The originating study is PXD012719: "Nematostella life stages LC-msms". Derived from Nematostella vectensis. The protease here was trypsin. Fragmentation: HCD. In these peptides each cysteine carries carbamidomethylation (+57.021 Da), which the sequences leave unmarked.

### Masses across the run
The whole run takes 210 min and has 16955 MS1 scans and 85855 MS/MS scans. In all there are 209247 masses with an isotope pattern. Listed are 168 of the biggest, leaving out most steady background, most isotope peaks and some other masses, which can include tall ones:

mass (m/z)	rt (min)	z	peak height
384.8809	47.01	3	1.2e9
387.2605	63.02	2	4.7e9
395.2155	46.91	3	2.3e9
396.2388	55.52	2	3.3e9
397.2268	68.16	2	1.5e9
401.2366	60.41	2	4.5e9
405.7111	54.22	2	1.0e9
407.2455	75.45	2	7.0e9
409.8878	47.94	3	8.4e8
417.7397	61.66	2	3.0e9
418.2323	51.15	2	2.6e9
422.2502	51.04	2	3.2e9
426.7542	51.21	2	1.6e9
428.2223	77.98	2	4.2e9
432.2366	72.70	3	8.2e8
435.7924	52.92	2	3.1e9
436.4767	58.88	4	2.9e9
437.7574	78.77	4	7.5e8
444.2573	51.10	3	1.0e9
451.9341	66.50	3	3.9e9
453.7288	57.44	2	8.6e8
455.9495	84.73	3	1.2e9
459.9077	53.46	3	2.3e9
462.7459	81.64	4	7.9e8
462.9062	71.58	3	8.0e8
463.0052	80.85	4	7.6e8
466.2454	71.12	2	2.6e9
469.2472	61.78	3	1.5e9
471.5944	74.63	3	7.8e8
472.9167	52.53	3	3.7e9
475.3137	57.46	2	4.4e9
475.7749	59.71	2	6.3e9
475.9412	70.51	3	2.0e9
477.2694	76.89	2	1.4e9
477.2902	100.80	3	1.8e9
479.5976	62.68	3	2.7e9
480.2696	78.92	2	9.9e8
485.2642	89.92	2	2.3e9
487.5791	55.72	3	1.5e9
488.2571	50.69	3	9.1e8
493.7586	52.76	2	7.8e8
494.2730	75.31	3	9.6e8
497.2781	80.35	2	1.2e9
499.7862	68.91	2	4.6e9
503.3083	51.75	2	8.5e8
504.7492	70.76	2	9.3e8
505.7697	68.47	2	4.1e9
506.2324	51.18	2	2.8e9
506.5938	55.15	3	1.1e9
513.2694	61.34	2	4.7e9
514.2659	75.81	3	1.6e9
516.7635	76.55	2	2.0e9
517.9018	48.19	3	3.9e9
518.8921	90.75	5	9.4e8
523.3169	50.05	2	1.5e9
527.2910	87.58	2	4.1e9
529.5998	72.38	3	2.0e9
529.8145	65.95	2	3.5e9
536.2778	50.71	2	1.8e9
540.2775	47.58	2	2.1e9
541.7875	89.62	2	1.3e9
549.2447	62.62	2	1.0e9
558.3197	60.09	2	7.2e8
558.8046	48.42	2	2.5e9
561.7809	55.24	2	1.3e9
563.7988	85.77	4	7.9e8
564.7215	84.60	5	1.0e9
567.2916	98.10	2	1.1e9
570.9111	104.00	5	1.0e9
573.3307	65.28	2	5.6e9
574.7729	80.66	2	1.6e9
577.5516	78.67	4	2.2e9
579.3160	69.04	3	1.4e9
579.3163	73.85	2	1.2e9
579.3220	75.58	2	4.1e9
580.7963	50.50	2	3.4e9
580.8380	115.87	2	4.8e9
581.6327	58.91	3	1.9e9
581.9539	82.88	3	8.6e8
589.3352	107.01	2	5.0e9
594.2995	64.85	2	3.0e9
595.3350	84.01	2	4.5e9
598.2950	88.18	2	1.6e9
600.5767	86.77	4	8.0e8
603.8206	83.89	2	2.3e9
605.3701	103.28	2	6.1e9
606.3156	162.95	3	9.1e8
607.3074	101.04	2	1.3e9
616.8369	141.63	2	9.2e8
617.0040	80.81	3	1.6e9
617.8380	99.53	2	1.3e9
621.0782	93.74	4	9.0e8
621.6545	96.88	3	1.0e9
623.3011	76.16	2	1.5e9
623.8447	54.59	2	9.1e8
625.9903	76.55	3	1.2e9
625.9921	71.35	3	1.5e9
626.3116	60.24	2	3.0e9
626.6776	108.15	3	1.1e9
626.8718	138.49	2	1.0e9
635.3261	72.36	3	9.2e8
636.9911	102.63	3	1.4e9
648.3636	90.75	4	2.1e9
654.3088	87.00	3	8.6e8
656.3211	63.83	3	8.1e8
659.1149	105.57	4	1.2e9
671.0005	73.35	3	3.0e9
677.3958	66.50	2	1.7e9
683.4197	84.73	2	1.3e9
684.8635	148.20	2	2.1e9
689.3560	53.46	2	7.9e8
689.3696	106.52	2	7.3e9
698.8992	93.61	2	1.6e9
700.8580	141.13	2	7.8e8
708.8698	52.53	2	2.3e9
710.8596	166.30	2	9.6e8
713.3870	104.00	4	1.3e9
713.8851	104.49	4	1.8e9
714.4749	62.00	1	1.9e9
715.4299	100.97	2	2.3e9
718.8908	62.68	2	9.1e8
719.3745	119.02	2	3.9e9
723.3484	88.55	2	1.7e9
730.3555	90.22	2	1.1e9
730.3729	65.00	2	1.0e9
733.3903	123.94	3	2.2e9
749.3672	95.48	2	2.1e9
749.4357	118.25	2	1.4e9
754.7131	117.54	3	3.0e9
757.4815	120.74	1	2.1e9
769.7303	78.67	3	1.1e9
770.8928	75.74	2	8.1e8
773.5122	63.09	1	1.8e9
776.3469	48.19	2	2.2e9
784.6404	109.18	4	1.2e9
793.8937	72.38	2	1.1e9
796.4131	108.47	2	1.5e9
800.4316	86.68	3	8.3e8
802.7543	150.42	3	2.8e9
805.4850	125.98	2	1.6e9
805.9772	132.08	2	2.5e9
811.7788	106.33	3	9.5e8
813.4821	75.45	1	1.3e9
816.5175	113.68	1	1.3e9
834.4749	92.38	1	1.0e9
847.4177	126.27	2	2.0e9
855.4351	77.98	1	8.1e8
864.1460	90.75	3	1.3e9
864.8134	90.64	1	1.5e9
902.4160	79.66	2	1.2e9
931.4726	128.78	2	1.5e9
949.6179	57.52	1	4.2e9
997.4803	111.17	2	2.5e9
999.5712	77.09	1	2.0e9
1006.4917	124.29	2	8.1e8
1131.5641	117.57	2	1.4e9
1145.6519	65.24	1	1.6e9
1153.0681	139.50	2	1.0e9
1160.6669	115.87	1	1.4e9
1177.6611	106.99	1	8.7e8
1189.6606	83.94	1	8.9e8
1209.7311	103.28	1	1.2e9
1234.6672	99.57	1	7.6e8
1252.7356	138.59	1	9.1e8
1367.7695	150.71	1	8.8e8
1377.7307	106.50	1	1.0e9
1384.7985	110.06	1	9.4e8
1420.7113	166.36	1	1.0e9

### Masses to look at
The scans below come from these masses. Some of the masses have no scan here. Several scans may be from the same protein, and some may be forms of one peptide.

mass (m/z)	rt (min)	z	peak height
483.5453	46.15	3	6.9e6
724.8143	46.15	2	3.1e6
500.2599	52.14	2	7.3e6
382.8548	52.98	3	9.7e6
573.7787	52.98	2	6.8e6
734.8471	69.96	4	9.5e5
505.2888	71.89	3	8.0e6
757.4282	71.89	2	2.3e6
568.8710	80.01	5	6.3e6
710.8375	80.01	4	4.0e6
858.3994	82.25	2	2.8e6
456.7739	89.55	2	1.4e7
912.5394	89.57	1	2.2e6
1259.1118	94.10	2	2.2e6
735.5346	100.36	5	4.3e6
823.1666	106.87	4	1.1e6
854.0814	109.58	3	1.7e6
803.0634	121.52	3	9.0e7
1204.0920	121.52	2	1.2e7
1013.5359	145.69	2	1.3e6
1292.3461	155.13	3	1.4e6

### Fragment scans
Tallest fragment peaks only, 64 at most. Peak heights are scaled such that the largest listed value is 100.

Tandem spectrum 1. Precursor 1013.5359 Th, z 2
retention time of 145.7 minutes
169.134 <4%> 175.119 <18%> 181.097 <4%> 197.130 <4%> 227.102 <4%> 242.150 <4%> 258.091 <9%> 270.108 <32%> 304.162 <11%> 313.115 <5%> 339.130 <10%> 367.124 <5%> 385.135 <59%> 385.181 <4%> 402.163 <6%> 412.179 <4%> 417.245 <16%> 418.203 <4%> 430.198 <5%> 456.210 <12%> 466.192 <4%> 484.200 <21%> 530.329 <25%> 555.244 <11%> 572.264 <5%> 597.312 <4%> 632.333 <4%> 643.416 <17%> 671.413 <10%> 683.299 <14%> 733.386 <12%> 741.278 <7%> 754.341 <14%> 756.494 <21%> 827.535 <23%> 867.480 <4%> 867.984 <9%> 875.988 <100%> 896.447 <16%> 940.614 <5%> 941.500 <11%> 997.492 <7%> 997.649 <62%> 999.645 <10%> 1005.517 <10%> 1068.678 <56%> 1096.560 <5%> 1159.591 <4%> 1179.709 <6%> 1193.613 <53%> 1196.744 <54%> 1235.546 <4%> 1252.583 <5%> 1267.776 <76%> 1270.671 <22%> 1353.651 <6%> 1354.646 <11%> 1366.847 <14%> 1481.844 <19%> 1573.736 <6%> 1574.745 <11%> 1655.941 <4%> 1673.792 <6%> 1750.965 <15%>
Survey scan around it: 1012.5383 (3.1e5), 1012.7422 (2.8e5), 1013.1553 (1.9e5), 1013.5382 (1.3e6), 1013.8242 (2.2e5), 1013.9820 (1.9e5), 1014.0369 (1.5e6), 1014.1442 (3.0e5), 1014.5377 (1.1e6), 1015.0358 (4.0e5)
Peak identities:
* 175.119 = y1
* 242.150 = AGL internal
* 258.091 = b3-H2O
* 270.108 = PGD internal
* 304.162 = y2
* 385.135 = PGDD internal
* 417.245 = y3
* 484.200 = PGDDV internal
* 530.329 = y4
* 555.244 = PGDDVA internal
* 643.416 = y5
* 741.278 = b8-H2O
* 756.494 = y6
* 827.535 = y7
* 867.480 = y17-NH3++
* 867.984 = y17-NH3++ isotope
* 875.988 = y17++
* 940.614 = y8
* 941.500 = y18++
* 997.649 = y9
* 1068.678 = y10
* 1179.709 = y11-NH3
* 1196.744 = y11
* 1252.583 = b14-H2O
* 1267.776 = y12
* 1366.847 = y13
* 1481.844 = y14
* 1750.965 = y17
Likeliest peptide: GSMPGDDVAQAGLALLLLER - almost certain
Protein: Methylcrotonoyl-CoA carboxylase subunit alpha, mitochondrial (NEMVEDRAFT_v1g162924, A7RUP0)

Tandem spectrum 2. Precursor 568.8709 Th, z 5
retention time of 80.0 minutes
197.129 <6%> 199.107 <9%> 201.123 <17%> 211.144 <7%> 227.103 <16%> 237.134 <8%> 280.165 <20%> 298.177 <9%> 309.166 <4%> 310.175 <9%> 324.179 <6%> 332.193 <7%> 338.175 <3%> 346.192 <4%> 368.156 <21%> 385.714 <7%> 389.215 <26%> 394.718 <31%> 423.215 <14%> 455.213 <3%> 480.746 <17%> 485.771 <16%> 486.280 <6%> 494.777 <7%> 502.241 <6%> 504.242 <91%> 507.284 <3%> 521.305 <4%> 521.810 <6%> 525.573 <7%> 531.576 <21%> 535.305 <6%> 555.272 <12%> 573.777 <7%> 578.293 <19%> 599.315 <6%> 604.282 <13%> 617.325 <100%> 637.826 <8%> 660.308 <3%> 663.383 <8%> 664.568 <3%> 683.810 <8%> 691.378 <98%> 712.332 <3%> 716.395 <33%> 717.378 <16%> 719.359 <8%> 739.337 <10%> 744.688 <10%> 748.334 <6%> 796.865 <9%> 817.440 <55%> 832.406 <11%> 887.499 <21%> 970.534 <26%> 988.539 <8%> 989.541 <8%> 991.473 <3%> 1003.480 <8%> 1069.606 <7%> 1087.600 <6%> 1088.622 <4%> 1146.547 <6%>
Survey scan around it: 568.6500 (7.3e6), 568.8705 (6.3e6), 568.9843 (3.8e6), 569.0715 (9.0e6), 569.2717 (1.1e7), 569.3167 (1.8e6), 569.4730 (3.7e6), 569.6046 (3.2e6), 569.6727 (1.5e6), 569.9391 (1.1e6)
Peak identities:
* 310.175 = y2
* 480.746 = y7++
* 555.272 = y13+++
* 573.777 = y9++
* 604.282 = y4
* 637.826 = y10++
* 712.332 = y17+++
* 719.359 = y11++
* 744.688 = y18+++
* 832.406 = y13++
* 1003.480 = y16++
* 1146.547 = y9
Likeliest peptide: GEWVHPEIDNPEYKADDKLYMYK - highly likely
Protein: Calreticulin (NEMVEDRAFT_v1g61368, A7RK57)

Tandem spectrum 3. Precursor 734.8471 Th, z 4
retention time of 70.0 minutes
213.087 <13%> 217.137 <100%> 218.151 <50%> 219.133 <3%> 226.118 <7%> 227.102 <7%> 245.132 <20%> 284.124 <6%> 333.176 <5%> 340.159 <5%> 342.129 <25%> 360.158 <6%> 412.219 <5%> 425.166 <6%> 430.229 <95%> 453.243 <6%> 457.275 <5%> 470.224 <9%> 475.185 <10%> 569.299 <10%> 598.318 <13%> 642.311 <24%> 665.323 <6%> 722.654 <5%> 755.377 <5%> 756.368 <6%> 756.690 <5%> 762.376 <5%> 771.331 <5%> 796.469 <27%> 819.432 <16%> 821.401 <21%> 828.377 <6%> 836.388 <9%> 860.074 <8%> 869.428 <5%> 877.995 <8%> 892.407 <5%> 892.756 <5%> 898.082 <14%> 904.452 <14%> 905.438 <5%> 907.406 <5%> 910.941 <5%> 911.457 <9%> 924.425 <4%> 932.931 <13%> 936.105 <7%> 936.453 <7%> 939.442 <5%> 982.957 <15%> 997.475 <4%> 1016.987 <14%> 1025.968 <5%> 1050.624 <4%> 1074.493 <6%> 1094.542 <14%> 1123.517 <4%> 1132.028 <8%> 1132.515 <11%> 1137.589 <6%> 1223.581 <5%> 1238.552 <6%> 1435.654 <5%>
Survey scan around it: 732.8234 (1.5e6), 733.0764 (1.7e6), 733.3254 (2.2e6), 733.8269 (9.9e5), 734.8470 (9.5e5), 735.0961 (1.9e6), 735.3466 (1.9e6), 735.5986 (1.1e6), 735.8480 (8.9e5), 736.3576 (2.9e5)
Peak identities:
* 213.087 = DP internal
* 217.137 = a2
* 218.151 = y2
* 226.118 = PQ internal
* 227.102 = PE internal
* 245.132 = b2
* 284.124 = PDA internal
* 333.176 = y3
* 340.159 = PQN internal
* 342.129 = DPE internal
* 360.158 = b3
* 412.219 = y4-H2O
* 425.166 = PDPD internal
* 430.229 = y4
* 453.243 = PQNI internal
* 470.224 = PEDK internal
* 475.185 = b4
* 598.318 = PEDKK internal
* 642.311 = y6
* 665.323 = PQNIPD internal
* 762.376 = y13++
* 771.331 = PEDWDK internal
* 821.401 = y21+++
* 836.388 = b21+++
* 869.428 = y8
* 898.082 = y23+++
* 924.425 = y16-NH3++
* 932.931 = y16++
* 997.475 = y9
* 1025.968 = b17-NH3++
* 1094.542 = y10
Likeliest peptide: MIDDPEDKKPEDWDKPQNIPDPDAK - almost certain
Protein: Calreticulin (NEMVEDRAFT_v1g61368, A7RK57)

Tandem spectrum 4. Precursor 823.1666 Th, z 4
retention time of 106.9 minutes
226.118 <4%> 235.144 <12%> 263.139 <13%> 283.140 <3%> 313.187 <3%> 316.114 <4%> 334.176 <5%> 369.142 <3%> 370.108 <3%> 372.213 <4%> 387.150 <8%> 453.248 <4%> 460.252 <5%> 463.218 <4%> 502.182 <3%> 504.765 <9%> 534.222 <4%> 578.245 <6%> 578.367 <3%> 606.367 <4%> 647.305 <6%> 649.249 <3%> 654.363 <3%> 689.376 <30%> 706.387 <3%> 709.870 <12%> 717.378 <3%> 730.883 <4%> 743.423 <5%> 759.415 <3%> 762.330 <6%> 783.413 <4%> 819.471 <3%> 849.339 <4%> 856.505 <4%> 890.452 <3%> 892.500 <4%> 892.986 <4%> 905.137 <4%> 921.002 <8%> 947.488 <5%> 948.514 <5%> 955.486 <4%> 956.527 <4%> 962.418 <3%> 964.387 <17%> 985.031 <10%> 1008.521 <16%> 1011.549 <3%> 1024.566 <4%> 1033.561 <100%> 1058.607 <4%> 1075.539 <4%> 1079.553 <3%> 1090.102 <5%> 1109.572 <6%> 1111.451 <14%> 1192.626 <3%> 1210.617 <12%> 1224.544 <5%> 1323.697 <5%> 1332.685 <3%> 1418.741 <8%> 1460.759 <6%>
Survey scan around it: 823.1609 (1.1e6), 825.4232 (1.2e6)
Peak identities:
* 226.118 = PQ internal
* 235.144 = a2
* 263.139 = b2
* 283.140 = PGAG internal
* 316.114 = AED internal
* 334.176 = b3
* 387.150 = DPSS internal
* 453.248 = HLTT internal
* 463.218 = b4
* 504.765 = y8++
* 534.222 = PSSDF internal
* 578.245 = b5
* 647.305 = PSSDFL internal
* 654.363 = y5
* 689.376 = y19+++
* 730.883 = y12++
* 762.330 = b7
* 783.413 = y6
* 892.500 = y15++
* 921.002 = y16++
* 956.527 = y17++
* 964.387 = b9
* 985.031 = y18++
* 1008.521 = y8
* 1033.561 = y19++
* 1090.102 = y20++
* 1109.572 = y9
* 1111.451 = b10
* 1210.617 = y10
* 1224.544 = b11
* 1323.697 = y11
* 1460.759 = y12
Likeliest peptide: VYAEDPSSDFLPGAGPLLHLTTPQETQHIR - almost certain
Protein: Methylcrotonoyl-CoA carboxylase subunit alpha, mitochondrial (NEMVEDRAFT_v1g162924, A7RUP0)

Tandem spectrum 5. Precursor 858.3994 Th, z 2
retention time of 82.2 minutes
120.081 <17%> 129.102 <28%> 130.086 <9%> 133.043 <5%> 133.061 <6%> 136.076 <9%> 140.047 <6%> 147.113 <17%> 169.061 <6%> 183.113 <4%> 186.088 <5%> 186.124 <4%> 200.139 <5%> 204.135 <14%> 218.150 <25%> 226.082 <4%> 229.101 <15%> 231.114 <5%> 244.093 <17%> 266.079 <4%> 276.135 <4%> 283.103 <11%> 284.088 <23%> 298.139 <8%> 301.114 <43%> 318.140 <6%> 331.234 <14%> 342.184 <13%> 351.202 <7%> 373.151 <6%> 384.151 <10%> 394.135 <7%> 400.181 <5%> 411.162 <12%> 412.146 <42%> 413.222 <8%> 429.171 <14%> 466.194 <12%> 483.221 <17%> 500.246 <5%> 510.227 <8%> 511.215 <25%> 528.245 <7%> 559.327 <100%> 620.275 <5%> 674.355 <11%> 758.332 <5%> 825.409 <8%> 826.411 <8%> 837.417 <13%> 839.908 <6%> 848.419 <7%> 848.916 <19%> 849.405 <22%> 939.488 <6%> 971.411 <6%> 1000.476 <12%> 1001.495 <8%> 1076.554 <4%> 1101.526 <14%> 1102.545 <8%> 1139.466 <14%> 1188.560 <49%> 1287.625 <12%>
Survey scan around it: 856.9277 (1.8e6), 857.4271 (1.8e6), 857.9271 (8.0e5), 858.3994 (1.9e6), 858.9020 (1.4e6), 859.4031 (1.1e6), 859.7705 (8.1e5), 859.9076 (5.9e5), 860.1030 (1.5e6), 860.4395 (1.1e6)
Peak identities:
* 129.102 = y1-H2O
* 130.086 = y1-NH3
* 136.076 = Y immonium
* 147.113 = y1
* 169.061 = b2-NH3
* 186.088 = b2
* 200.139 = y2-H2O
* 218.150 = y2
* 229.101 = PM internal
* 244.093 = DQ internal
* 283.103 = b3-H2O
* 284.088 = b3-NH3
* 301.114 = b3
* 331.234 = y3
* 342.184 = PMI internal
* 400.181 = GDQV internal
* 411.162 = b4-H2O
* 412.146 = b4-NH3
* 413.222 = PMIA internal
* 429.171 = b4
* 500.246 = a5
* 510.227 = b5-H2O
* 511.215 = b5-NH3
* 528.245 = b5
* 559.327 = y5
* 674.355 = y6
* 837.417 = y7
* 1000.476 = y8
* 1101.526 = y9
* 1139.466 = b10-H2O
* 1188.560 = y10
* 1287.625 = y11
Likeliest peptide: QGDQVSTYYDPMIAK - almost certain
Protein: Methylcrotonoyl-CoA carboxylase subunit alpha, mitochondrial (NEMVEDRAFT_v1g162924, A7RUP0)

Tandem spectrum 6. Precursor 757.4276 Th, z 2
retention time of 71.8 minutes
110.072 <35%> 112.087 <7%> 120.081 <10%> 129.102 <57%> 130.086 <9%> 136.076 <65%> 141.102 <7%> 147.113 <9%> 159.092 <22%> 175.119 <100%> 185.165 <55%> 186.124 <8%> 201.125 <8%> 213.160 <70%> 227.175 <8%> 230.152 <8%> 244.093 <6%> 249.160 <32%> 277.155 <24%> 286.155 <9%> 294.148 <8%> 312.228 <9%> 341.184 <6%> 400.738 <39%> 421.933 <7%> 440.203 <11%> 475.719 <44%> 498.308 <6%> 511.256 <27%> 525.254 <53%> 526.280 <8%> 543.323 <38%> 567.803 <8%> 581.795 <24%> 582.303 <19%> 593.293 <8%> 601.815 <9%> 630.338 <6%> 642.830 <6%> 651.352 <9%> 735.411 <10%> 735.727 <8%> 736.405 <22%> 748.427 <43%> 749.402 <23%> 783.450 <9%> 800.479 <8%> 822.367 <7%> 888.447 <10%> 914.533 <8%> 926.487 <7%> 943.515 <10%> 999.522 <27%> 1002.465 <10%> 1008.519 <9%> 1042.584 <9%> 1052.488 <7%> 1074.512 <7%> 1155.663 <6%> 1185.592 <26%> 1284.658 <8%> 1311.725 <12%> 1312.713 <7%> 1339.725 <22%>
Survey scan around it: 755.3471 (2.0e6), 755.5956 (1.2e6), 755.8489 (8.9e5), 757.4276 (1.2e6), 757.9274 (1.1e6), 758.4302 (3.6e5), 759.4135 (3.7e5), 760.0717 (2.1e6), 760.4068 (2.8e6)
Peak identities:
* 112.087 = R-NH3 immonium
* 159.092 = W immonium
* 175.119 = y1
* 185.165 = a2
* 213.160 = b2
* 286.155 = VW internal
* 312.228 = b3
* 400.738 = y7++
* 498.308 = b4
* 526.280 = b9-NH3++
* 543.323 = y5
* 601.815 = y10++
* 642.830 = y11-NH3++
* 651.352 = y11++
* 748.427 = precursor-H2O++
* 783.450 = y7-NH3
* 800.479 = y7
* 999.522 = y9-NH3
* 1185.592 = y10-NH3
* 1284.658 = y11-NH3
* 1339.725 = b12
Likeliest peptide: LVVWSETRPSALR - almost certain
Protein: Methylcrotonoyl-CoA carboxylase subunit alpha, mitochondrial (NEMVEDRAFT_v1g162924, A7RUP0)

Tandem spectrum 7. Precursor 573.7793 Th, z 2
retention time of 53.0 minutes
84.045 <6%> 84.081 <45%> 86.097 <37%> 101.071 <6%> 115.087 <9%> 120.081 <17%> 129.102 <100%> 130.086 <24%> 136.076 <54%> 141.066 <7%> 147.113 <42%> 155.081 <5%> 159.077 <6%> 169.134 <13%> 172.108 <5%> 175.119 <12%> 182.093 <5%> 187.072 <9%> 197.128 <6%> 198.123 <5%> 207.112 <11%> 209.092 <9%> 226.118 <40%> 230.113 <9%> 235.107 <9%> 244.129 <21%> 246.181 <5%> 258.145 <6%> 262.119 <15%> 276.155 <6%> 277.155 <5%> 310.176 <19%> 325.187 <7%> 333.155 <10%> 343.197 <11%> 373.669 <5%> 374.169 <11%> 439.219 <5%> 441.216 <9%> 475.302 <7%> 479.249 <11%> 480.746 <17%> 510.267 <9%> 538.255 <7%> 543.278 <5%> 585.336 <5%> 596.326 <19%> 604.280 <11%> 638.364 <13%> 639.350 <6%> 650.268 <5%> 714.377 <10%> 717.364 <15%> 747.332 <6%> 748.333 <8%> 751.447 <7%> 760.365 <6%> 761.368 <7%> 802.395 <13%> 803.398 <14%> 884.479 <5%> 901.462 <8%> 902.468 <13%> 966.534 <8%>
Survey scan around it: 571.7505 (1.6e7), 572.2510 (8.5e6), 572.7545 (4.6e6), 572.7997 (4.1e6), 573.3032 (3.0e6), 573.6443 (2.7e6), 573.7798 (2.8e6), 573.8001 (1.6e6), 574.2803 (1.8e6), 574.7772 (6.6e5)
Against scan 2, the neutral mass is about 1693.77 Da lighter. The peaks in common include scan 2's y2, y4 and y7++.
Peak identities:
* 84.081 = K-NH3 immonium
* 86.097 = L/I immonium
* 129.102 = y1-H2O
* 130.086 = y1-NH3
* 136.076 = Y immonium
* 147.113 = y1
* 159.077 = a2
* 187.072 = b2
* 310.176 = y2
* 441.216 = y3
* 480.746 = y7++
* 538.255 = y8++
* 543.278 = b5
* 604.280 = y4
* 717.364 = y5
Likeliest peptide: ADDKLYMYK - almost certain
Protein: Calreticulin (NEMVEDRAFT_v1g61368, A7RK57)
Likely co-fragmented peptide: QAITNPQNTLYATKR/3 at m/z 573.64, with y1 175.119, y4 475.302, y5 638.364, y6 751.447, y8 966.534

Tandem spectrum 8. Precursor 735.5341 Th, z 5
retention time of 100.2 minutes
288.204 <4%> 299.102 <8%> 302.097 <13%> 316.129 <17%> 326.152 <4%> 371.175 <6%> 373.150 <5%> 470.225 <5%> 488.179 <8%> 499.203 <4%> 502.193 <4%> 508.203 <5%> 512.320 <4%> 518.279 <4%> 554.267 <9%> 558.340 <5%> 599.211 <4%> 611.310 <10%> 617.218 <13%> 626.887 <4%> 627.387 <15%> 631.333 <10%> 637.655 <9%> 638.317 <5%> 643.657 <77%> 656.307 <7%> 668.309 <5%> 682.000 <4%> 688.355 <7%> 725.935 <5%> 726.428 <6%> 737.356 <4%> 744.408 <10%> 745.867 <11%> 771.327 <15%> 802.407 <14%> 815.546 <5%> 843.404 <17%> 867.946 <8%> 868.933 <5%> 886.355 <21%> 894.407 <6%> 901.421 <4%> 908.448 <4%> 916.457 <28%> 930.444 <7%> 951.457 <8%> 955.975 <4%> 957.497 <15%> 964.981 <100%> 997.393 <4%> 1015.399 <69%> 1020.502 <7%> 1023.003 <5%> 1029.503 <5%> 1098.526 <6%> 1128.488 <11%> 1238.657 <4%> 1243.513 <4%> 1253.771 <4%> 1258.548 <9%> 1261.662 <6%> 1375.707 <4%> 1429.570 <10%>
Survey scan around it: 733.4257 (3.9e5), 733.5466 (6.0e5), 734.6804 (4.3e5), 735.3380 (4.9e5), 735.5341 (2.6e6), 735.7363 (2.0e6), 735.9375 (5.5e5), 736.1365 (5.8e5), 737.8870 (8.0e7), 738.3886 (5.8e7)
Peak identities:
* 302.097 = DGE internal
* 316.129 = EW internal
* 326.152 = PPM internal
* 373.150 = GEW internal
* 470.225 = b4
* 488.179 = DGEW internal
* 499.203 = b8-H2O++
* 502.193 = GEWE internal
* 508.203 = b8++
* 518.279 = y8++
* 554.267 = PPMID internal
* 558.340 = y4
* 611.310 = y15+++
* 631.333 = y10++
* 643.657 = y16+++
* 656.307 = b5
* 668.309 = PPMIDN internal
* 688.355 = y11++
* 737.356 = y12-NH3++
* 744.408 = y6
* 745.867 = y12++
* 771.327 = b6
* 802.407 = y13++
* 867.946 = y14++
* 886.355 = b7
* 916.457 = y15++
* 955.975 = y16-H2O++
* 964.981 = y16++
* 997.393 = b8-H2O
* 1015.399 = b8
* 1020.502 = y17-H2O++
* 1029.503 = y17++
* 1128.488 = b9
* 1243.513 = b10
* 1261.662 = y10
* 1375.707 = y11
* 1429.570 = b12
Likeliest peptide: KPEDWDDEIDGEWEPPMIDNPEYKGEWKPK via the M+1 peak - almost certain
Protein: Calreticulin (NEMVEDRAFT_v1g61368, A7RK57)

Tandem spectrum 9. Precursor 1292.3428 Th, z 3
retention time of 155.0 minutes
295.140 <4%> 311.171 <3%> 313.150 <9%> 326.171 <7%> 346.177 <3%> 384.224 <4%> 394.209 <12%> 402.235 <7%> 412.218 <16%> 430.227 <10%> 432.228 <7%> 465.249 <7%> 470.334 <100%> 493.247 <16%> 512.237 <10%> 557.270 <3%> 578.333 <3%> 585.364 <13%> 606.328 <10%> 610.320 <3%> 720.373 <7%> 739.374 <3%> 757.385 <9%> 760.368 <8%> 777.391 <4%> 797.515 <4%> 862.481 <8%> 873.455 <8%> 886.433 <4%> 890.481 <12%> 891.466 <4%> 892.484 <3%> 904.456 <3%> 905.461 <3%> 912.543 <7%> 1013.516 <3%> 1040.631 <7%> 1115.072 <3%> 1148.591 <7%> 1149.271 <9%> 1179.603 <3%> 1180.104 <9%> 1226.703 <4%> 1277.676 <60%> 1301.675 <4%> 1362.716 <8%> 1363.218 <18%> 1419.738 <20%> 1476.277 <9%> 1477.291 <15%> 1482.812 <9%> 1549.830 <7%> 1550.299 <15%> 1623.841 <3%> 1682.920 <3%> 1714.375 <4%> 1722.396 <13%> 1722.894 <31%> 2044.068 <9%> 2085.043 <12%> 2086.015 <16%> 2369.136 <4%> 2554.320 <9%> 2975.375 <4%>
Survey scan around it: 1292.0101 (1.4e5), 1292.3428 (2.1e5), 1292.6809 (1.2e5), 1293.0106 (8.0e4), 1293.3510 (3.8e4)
Peak identities:
* 311.171 = b4-H2O
* 326.171 = PVE internal
* 346.177 = PTF internal
* 402.235 = a5
* 412.218 = b5-H2O
* 430.227 = b5
* 432.228 = FING internal
* 470.334 = y4
* 493.247 = PTFF internal
* 512.237 = PVEAD internal
* 585.364 = y5
* 606.328 = PTFFI internal
* 610.320 = b7-H2O
* 720.373 = PTFFIN internal
* 757.385 = b8-H2O
* 797.515 = y7
* 904.456 = b9-H2O
* 905.461 = b9-H2O isotope
* 912.543 = y8
* 1013.516 = y17-NH3++
* 1040.631 = y9
* 1115.072 = y19++
* 1179.603 = y20++
* 1180.104 = y20++ isotope
* 1226.703 = y10
* 1277.676 = y22++
* 1301.675 = b13-H2O
* 1362.716 = y24++
* 1363.218 = y24++ isotope
* 1419.738 = y25++
* 1476.277 = y26++
* 1482.812 = y12
* 1549.830 = y27++
* 1682.920 = y14
* 1722.396 = y30++
* 1722.894 = y30++ isotope
* 2554.320 = y22
Likeliest peptide: TVAGTPTFFINGIPVEADSSWTVQQWKDVIDPLLK via the M+2 peak - highly likely
Protein: Thioredoxin-like fold domain-containing protein (NEMVEDRAFT_v1g237062, A7SA71)

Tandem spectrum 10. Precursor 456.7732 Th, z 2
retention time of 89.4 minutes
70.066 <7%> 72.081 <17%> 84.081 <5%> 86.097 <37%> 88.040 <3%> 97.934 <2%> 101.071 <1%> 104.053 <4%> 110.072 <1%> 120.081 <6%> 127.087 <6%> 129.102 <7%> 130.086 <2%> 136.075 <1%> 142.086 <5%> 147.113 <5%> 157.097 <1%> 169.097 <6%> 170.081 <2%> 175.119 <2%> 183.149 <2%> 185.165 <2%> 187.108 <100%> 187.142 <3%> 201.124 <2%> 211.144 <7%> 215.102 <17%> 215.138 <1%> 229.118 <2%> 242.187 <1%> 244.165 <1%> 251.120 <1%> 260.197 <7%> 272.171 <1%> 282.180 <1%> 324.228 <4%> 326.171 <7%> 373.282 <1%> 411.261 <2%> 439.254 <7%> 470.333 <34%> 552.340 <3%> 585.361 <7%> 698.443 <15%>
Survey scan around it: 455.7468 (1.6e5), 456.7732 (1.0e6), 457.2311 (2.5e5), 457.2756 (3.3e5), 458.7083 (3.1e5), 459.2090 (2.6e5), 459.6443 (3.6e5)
Peak identities:
* 70.066 = P immonium
* 72.081 = V immonium
* 84.081 = K-NH3 immonium
* 86.097 = L/I immonium
* 88.040 = a1
* 129.102 = y1-H2O
* 130.086 = y1-NH3
* 147.113 = y1
* 183.149 = PL-CO internal
* 187.108 = a2
* 201.124 = ID-CO internal
* 211.144 = PL internal
* 215.102 = b2
* 229.118 = ID internal
* 242.187 = y2-H2O
* 260.197 = y2
* 324.228 = PLL internal
* 326.171 = IDP internal
* 373.282 = y3
* 439.254 = IDPL internal
* 470.333 = y4
* 585.361 = y5
* 698.443 = y6
Likeliest peptide: DVIDPLLK - almost certain
Protein: Thioredoxin-like fold domain-containing protein (NEMVEDRAFT_v1g237062, A7SA71)

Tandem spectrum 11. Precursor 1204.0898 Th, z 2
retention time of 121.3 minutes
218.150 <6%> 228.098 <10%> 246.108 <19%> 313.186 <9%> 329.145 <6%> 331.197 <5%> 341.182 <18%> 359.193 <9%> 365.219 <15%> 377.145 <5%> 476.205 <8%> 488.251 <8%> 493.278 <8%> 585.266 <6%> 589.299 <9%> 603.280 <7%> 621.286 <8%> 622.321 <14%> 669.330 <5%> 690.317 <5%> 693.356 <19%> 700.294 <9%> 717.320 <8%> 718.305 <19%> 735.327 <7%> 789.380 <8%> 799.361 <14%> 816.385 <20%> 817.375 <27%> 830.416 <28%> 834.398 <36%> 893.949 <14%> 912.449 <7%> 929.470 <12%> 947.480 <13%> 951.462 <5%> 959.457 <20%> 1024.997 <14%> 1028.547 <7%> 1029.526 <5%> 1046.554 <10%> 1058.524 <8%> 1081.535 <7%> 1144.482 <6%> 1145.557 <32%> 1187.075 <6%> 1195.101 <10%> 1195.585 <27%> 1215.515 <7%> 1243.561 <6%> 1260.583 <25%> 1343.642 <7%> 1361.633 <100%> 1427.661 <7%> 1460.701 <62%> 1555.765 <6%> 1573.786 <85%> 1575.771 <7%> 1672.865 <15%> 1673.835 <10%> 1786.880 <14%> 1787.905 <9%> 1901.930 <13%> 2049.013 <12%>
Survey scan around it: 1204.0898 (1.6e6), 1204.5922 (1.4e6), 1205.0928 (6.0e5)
Peak identities:
* 218.150 = y2
* 228.098 = b3-H2O
* 246.108 = b3
* 329.145 = DNV internal
* 331.197 = a4
* 341.182 = b4-H2O
* 359.193 = b4
* 365.219 = y3
* 377.145 = FDN internal
* 488.251 = b5-H2O
* 493.278 = y4
* 603.280 = b6-H2O
* 621.286 = b6
* 622.321 = y5
* 693.356 = y6
* 717.320 = b7-H2O
* 718.305 = b7-NH3
* 735.327 = b7
* 816.385 = b8-H2O
* 817.375 = b8-NH3
* 830.416 = y7
* 834.398 = b8
* 893.949 = y16++
* 929.470 = b9-H2O
* 947.480 = b9
* 951.462 = y17++
* 959.457 = y8
* 1024.997 = y18++
* 1028.547 = b10-H2O
* 1029.526 = b10-NH3
* 1046.554 = b10
* 1058.524 = y9
* 1081.535 = y19++
* 1145.557 = y10
* 1195.101 = precursor-H2O++
* 1195.585 = precursor-NH3++
* 1243.561 = y11-NH3
* 1260.583 = y11
* 1361.633 = y12
* 1460.701 = y13
* 1555.765 = y14-H2O
* 1573.786 = y14
* 1672.865 = y15
* 1786.880 = y16
* 1901.930 = y17
* 2049.013 = y18
Likeliest peptide: SGTIFDNVLVTDSVEHAEQFAK - almost certain
Protein: Calreticulin (NEMVEDRAFT_v1g61368, A7RK57)

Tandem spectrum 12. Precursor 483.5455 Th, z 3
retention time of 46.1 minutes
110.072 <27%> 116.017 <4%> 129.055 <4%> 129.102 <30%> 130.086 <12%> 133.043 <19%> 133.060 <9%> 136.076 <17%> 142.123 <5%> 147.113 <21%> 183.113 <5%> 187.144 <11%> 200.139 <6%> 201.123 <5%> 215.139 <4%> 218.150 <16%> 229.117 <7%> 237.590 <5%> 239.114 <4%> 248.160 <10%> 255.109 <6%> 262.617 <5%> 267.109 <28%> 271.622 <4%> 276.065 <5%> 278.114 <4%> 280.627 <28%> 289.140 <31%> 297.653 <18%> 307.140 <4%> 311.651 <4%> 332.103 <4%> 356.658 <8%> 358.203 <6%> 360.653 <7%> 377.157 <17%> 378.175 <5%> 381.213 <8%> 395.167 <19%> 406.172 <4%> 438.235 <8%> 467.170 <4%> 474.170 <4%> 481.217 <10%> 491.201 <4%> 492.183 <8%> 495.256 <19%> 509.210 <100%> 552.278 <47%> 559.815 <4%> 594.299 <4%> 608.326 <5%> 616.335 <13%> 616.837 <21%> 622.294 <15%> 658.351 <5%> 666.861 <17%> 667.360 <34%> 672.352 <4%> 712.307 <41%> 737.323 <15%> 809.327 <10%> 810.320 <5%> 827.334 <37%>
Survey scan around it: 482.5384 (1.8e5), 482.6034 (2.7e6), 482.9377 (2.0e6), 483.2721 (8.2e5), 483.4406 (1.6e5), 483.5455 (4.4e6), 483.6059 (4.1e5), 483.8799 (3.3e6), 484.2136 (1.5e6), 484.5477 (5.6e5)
Peak identities:
* 110.072 = H immonium
* 129.102 = y1-H2O
* 130.086 = y1-NH3
* 133.043 = C(cam) immonium
* 136.076 = Y immonium
* 147.113 = y1
* 200.139 = y2-H2O
* 201.123 = y2-NH3
* 218.150 = y2
* 229.117 = ID internal
* 239.114 = a2
* 255.109 = b4++
* 267.109 = b2
* 276.065 = DC internal
* 278.114 = GGY internal
* 311.651 = b5++
* 332.103 = CGGG internal
* 356.658 = y7++
* 360.653 = b6-NH3++
* 377.157 = b3-H2O
* 381.213 = y3
* 395.167 = b3
* 438.235 = y4
* 481.217 = a4
* 491.201 = b4-H2O
* 492.183 = b4-NH3
* 495.256 = y5
* 509.210 = b4
* 552.278 = y6
* 594.299 = a5
* 622.294 = b5
* 712.307 = y7
* 737.323 = b6
* 809.327 = y8-H2O
* 827.334 = y8
Likeliest peptide: HEQNIDCGGGYAK - almost certain
Protein: Calreticulin (NEMVEDRAFT_v1g61368, A7RK57)

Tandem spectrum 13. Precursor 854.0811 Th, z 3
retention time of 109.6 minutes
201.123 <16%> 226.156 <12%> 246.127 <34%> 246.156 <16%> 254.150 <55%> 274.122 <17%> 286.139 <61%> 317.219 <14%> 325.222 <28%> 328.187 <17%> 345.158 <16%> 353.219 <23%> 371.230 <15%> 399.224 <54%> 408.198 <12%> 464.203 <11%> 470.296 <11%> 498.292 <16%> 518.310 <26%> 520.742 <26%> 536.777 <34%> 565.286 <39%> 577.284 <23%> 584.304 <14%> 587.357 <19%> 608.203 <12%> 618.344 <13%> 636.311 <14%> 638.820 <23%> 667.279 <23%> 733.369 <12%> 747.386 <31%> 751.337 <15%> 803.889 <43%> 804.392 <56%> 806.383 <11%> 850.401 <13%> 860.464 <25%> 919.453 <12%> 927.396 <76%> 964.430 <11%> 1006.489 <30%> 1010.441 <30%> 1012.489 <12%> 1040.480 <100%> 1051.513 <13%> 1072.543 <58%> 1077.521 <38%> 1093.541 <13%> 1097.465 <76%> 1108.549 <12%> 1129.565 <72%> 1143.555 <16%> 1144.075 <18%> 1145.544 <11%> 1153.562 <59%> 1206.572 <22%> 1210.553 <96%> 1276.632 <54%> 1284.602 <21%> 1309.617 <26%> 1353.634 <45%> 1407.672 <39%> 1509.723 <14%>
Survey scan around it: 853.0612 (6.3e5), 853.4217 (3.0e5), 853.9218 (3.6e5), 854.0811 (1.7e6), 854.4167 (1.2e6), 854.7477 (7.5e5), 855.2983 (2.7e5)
Peak identities: no assignments
Likeliest peptide: unassigned

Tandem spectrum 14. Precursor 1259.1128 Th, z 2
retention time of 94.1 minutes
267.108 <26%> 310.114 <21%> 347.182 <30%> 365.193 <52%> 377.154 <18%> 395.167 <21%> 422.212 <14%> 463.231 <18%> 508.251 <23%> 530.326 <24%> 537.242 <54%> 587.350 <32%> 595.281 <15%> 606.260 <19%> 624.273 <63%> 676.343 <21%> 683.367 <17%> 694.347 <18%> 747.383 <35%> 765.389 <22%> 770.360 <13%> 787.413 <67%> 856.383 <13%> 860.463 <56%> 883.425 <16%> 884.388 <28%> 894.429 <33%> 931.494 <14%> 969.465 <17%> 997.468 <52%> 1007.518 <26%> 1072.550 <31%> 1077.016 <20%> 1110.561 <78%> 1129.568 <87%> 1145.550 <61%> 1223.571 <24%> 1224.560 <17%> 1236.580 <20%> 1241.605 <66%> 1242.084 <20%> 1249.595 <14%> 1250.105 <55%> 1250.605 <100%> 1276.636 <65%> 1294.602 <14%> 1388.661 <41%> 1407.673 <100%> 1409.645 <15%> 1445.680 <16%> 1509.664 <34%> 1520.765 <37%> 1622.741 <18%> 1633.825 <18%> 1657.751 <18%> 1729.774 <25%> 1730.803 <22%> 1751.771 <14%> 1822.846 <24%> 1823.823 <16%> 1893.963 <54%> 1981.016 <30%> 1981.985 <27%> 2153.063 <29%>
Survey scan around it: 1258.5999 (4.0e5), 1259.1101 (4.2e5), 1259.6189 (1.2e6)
Peak identities:
* 310.114 = HGD internal
* 347.182 = b3-H2O
* 365.193 = b3
* 422.212 = b4
* 530.326 = y5
* 537.242 = b5
* 587.350 = y6
* 606.260 = b6-H2O
* 624.273 = b6
* 747.383 = y7
* 860.463 = y8
* 884.388 = b8
* 997.468 = b9
* 1072.550 = y10
* 1077.016 = y20++
* 1110.561 = b10
* 1129.568 = y11
* 1145.550 = y21++
* 1223.571 = b11-H2O
* 1224.560 = b11-NH3
* 1241.605 = b11
* 1250.105 = precursor-H2O++
* 1250.605 = precursor-NH3++
* 1276.636 = y12
* 1388.661 = b12
* 1407.673 = y13
* 1445.680 = b13
* 1520.765 = y14
* 1633.825 = y15
* 1657.751 = b15
* 1893.963 = y17
* 1981.016 = y18
* 2153.063 = y20
Likeliest peptide: NLHGDSPYLIMFGPDICGPGTKK - almost certain
Protein: Calreticulin (NEMVEDRAFT_v1g61368, A7RK57)

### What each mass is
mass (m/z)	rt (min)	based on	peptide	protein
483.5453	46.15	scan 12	HEQNIDCGGGYAK	Calreticulin (A7RK57)
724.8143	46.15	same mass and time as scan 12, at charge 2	HEQNIDCGGGYAK	Calreticulin (A7RK57)
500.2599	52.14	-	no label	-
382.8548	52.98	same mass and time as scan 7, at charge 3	ADDKLYMYK	Calreticulin (A7RK57)
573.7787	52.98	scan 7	ADDKLYMYK	Calreticulin (A7RK57)
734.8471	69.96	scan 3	MIDDPEDKKPEDWDKPQNIPDPDAK	Calreticulin (A7RK57)
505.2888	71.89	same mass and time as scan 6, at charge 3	LVVWSETRPSALR	Methylcrotonoyl-CoA carboxylase subunit alpha, mitochondrial (A7RUP0)
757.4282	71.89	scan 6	LVVWSETRPSALR	Methylcrotonoyl-CoA carboxylase subunit alpha, mitochondrial (A7RUP0)
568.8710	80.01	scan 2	GEWVHPEIDNPEYKADDKLYMYK	Calreticulin (A7RK57)
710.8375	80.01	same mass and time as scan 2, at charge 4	GEWVHPEIDNPEYKADDKLYMYK	Calreticulin (A7RK57)
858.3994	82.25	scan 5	QGDQVSTYYDPMIAK	Methylcrotonoyl-CoA carboxylase subunit alpha, mitochondrial (A7RUP0)
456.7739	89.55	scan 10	DVIDPLLK	Thioredoxin-like fold domain-containing protein (A7SA71)
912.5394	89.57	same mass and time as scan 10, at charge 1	DVIDPLLK	Thioredoxin-like fold domain-containing protein (A7SA71)
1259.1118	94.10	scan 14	NLHGDSPYLIMFGPDICGPGTKK	Calreticulin (A7RK57)
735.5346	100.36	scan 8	KPEDWDDEIDGEWEPPMIDNPEYKGEWKPK via the M+1 peak	Calreticulin (A7RK57)
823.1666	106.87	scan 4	VYAEDPSSDFLPGAGPLLHLTTPQETQHIR	Methylcrotonoyl-CoA carboxylase subunit alpha, mitochondrial (A7RUP0)
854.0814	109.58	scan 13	no label	-
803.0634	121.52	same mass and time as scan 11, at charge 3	SGTIFDNVLVTDSVEHAEQFAK	Calreticulin (A7RK57)
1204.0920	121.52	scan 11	SGTIFDNVLVTDSVEHAEQFAK	Calreticulin (A7RK57)
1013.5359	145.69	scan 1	GSMPGDDVAQAGLALLLLER	Methylcrotonoyl-CoA carboxylase subunit alpha, mitochondrial (A7RUP0)
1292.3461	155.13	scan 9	TVAGTPTFFINGIPVEADSSWTVQQWKDVIDPLLK via the M+2 peak	Thioredoxin-like fold domain-containing protein (A7SA71)

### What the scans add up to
- Scans 1, 4, 5 and 6: 4 peptides of Methylcrotonoyl-CoA carboxylase subunit alpha, mitochondrial (NEMVEDRAFT_v1g162924, A7RUP0). These scans cover residues 372-401, 408-435 and 487-506 of its 711 residues.
- Scans 2, 3, 7, 8, 11, 12 and 14: 7 peptides of Calreticulin (NEMVEDRAFT_v1g61368, A7RK57). These scans cover residues 70-82, 92-114, 195-249, 258-280 and 294-315 of its 366 residues.
- Scans 9 and 10: 2 peptides of Thioredoxin-like fold domain-containing protein (NEMVEDRAFT_v1g237062, A7SA71). These scans cover residues 180-214 of its 214 residues.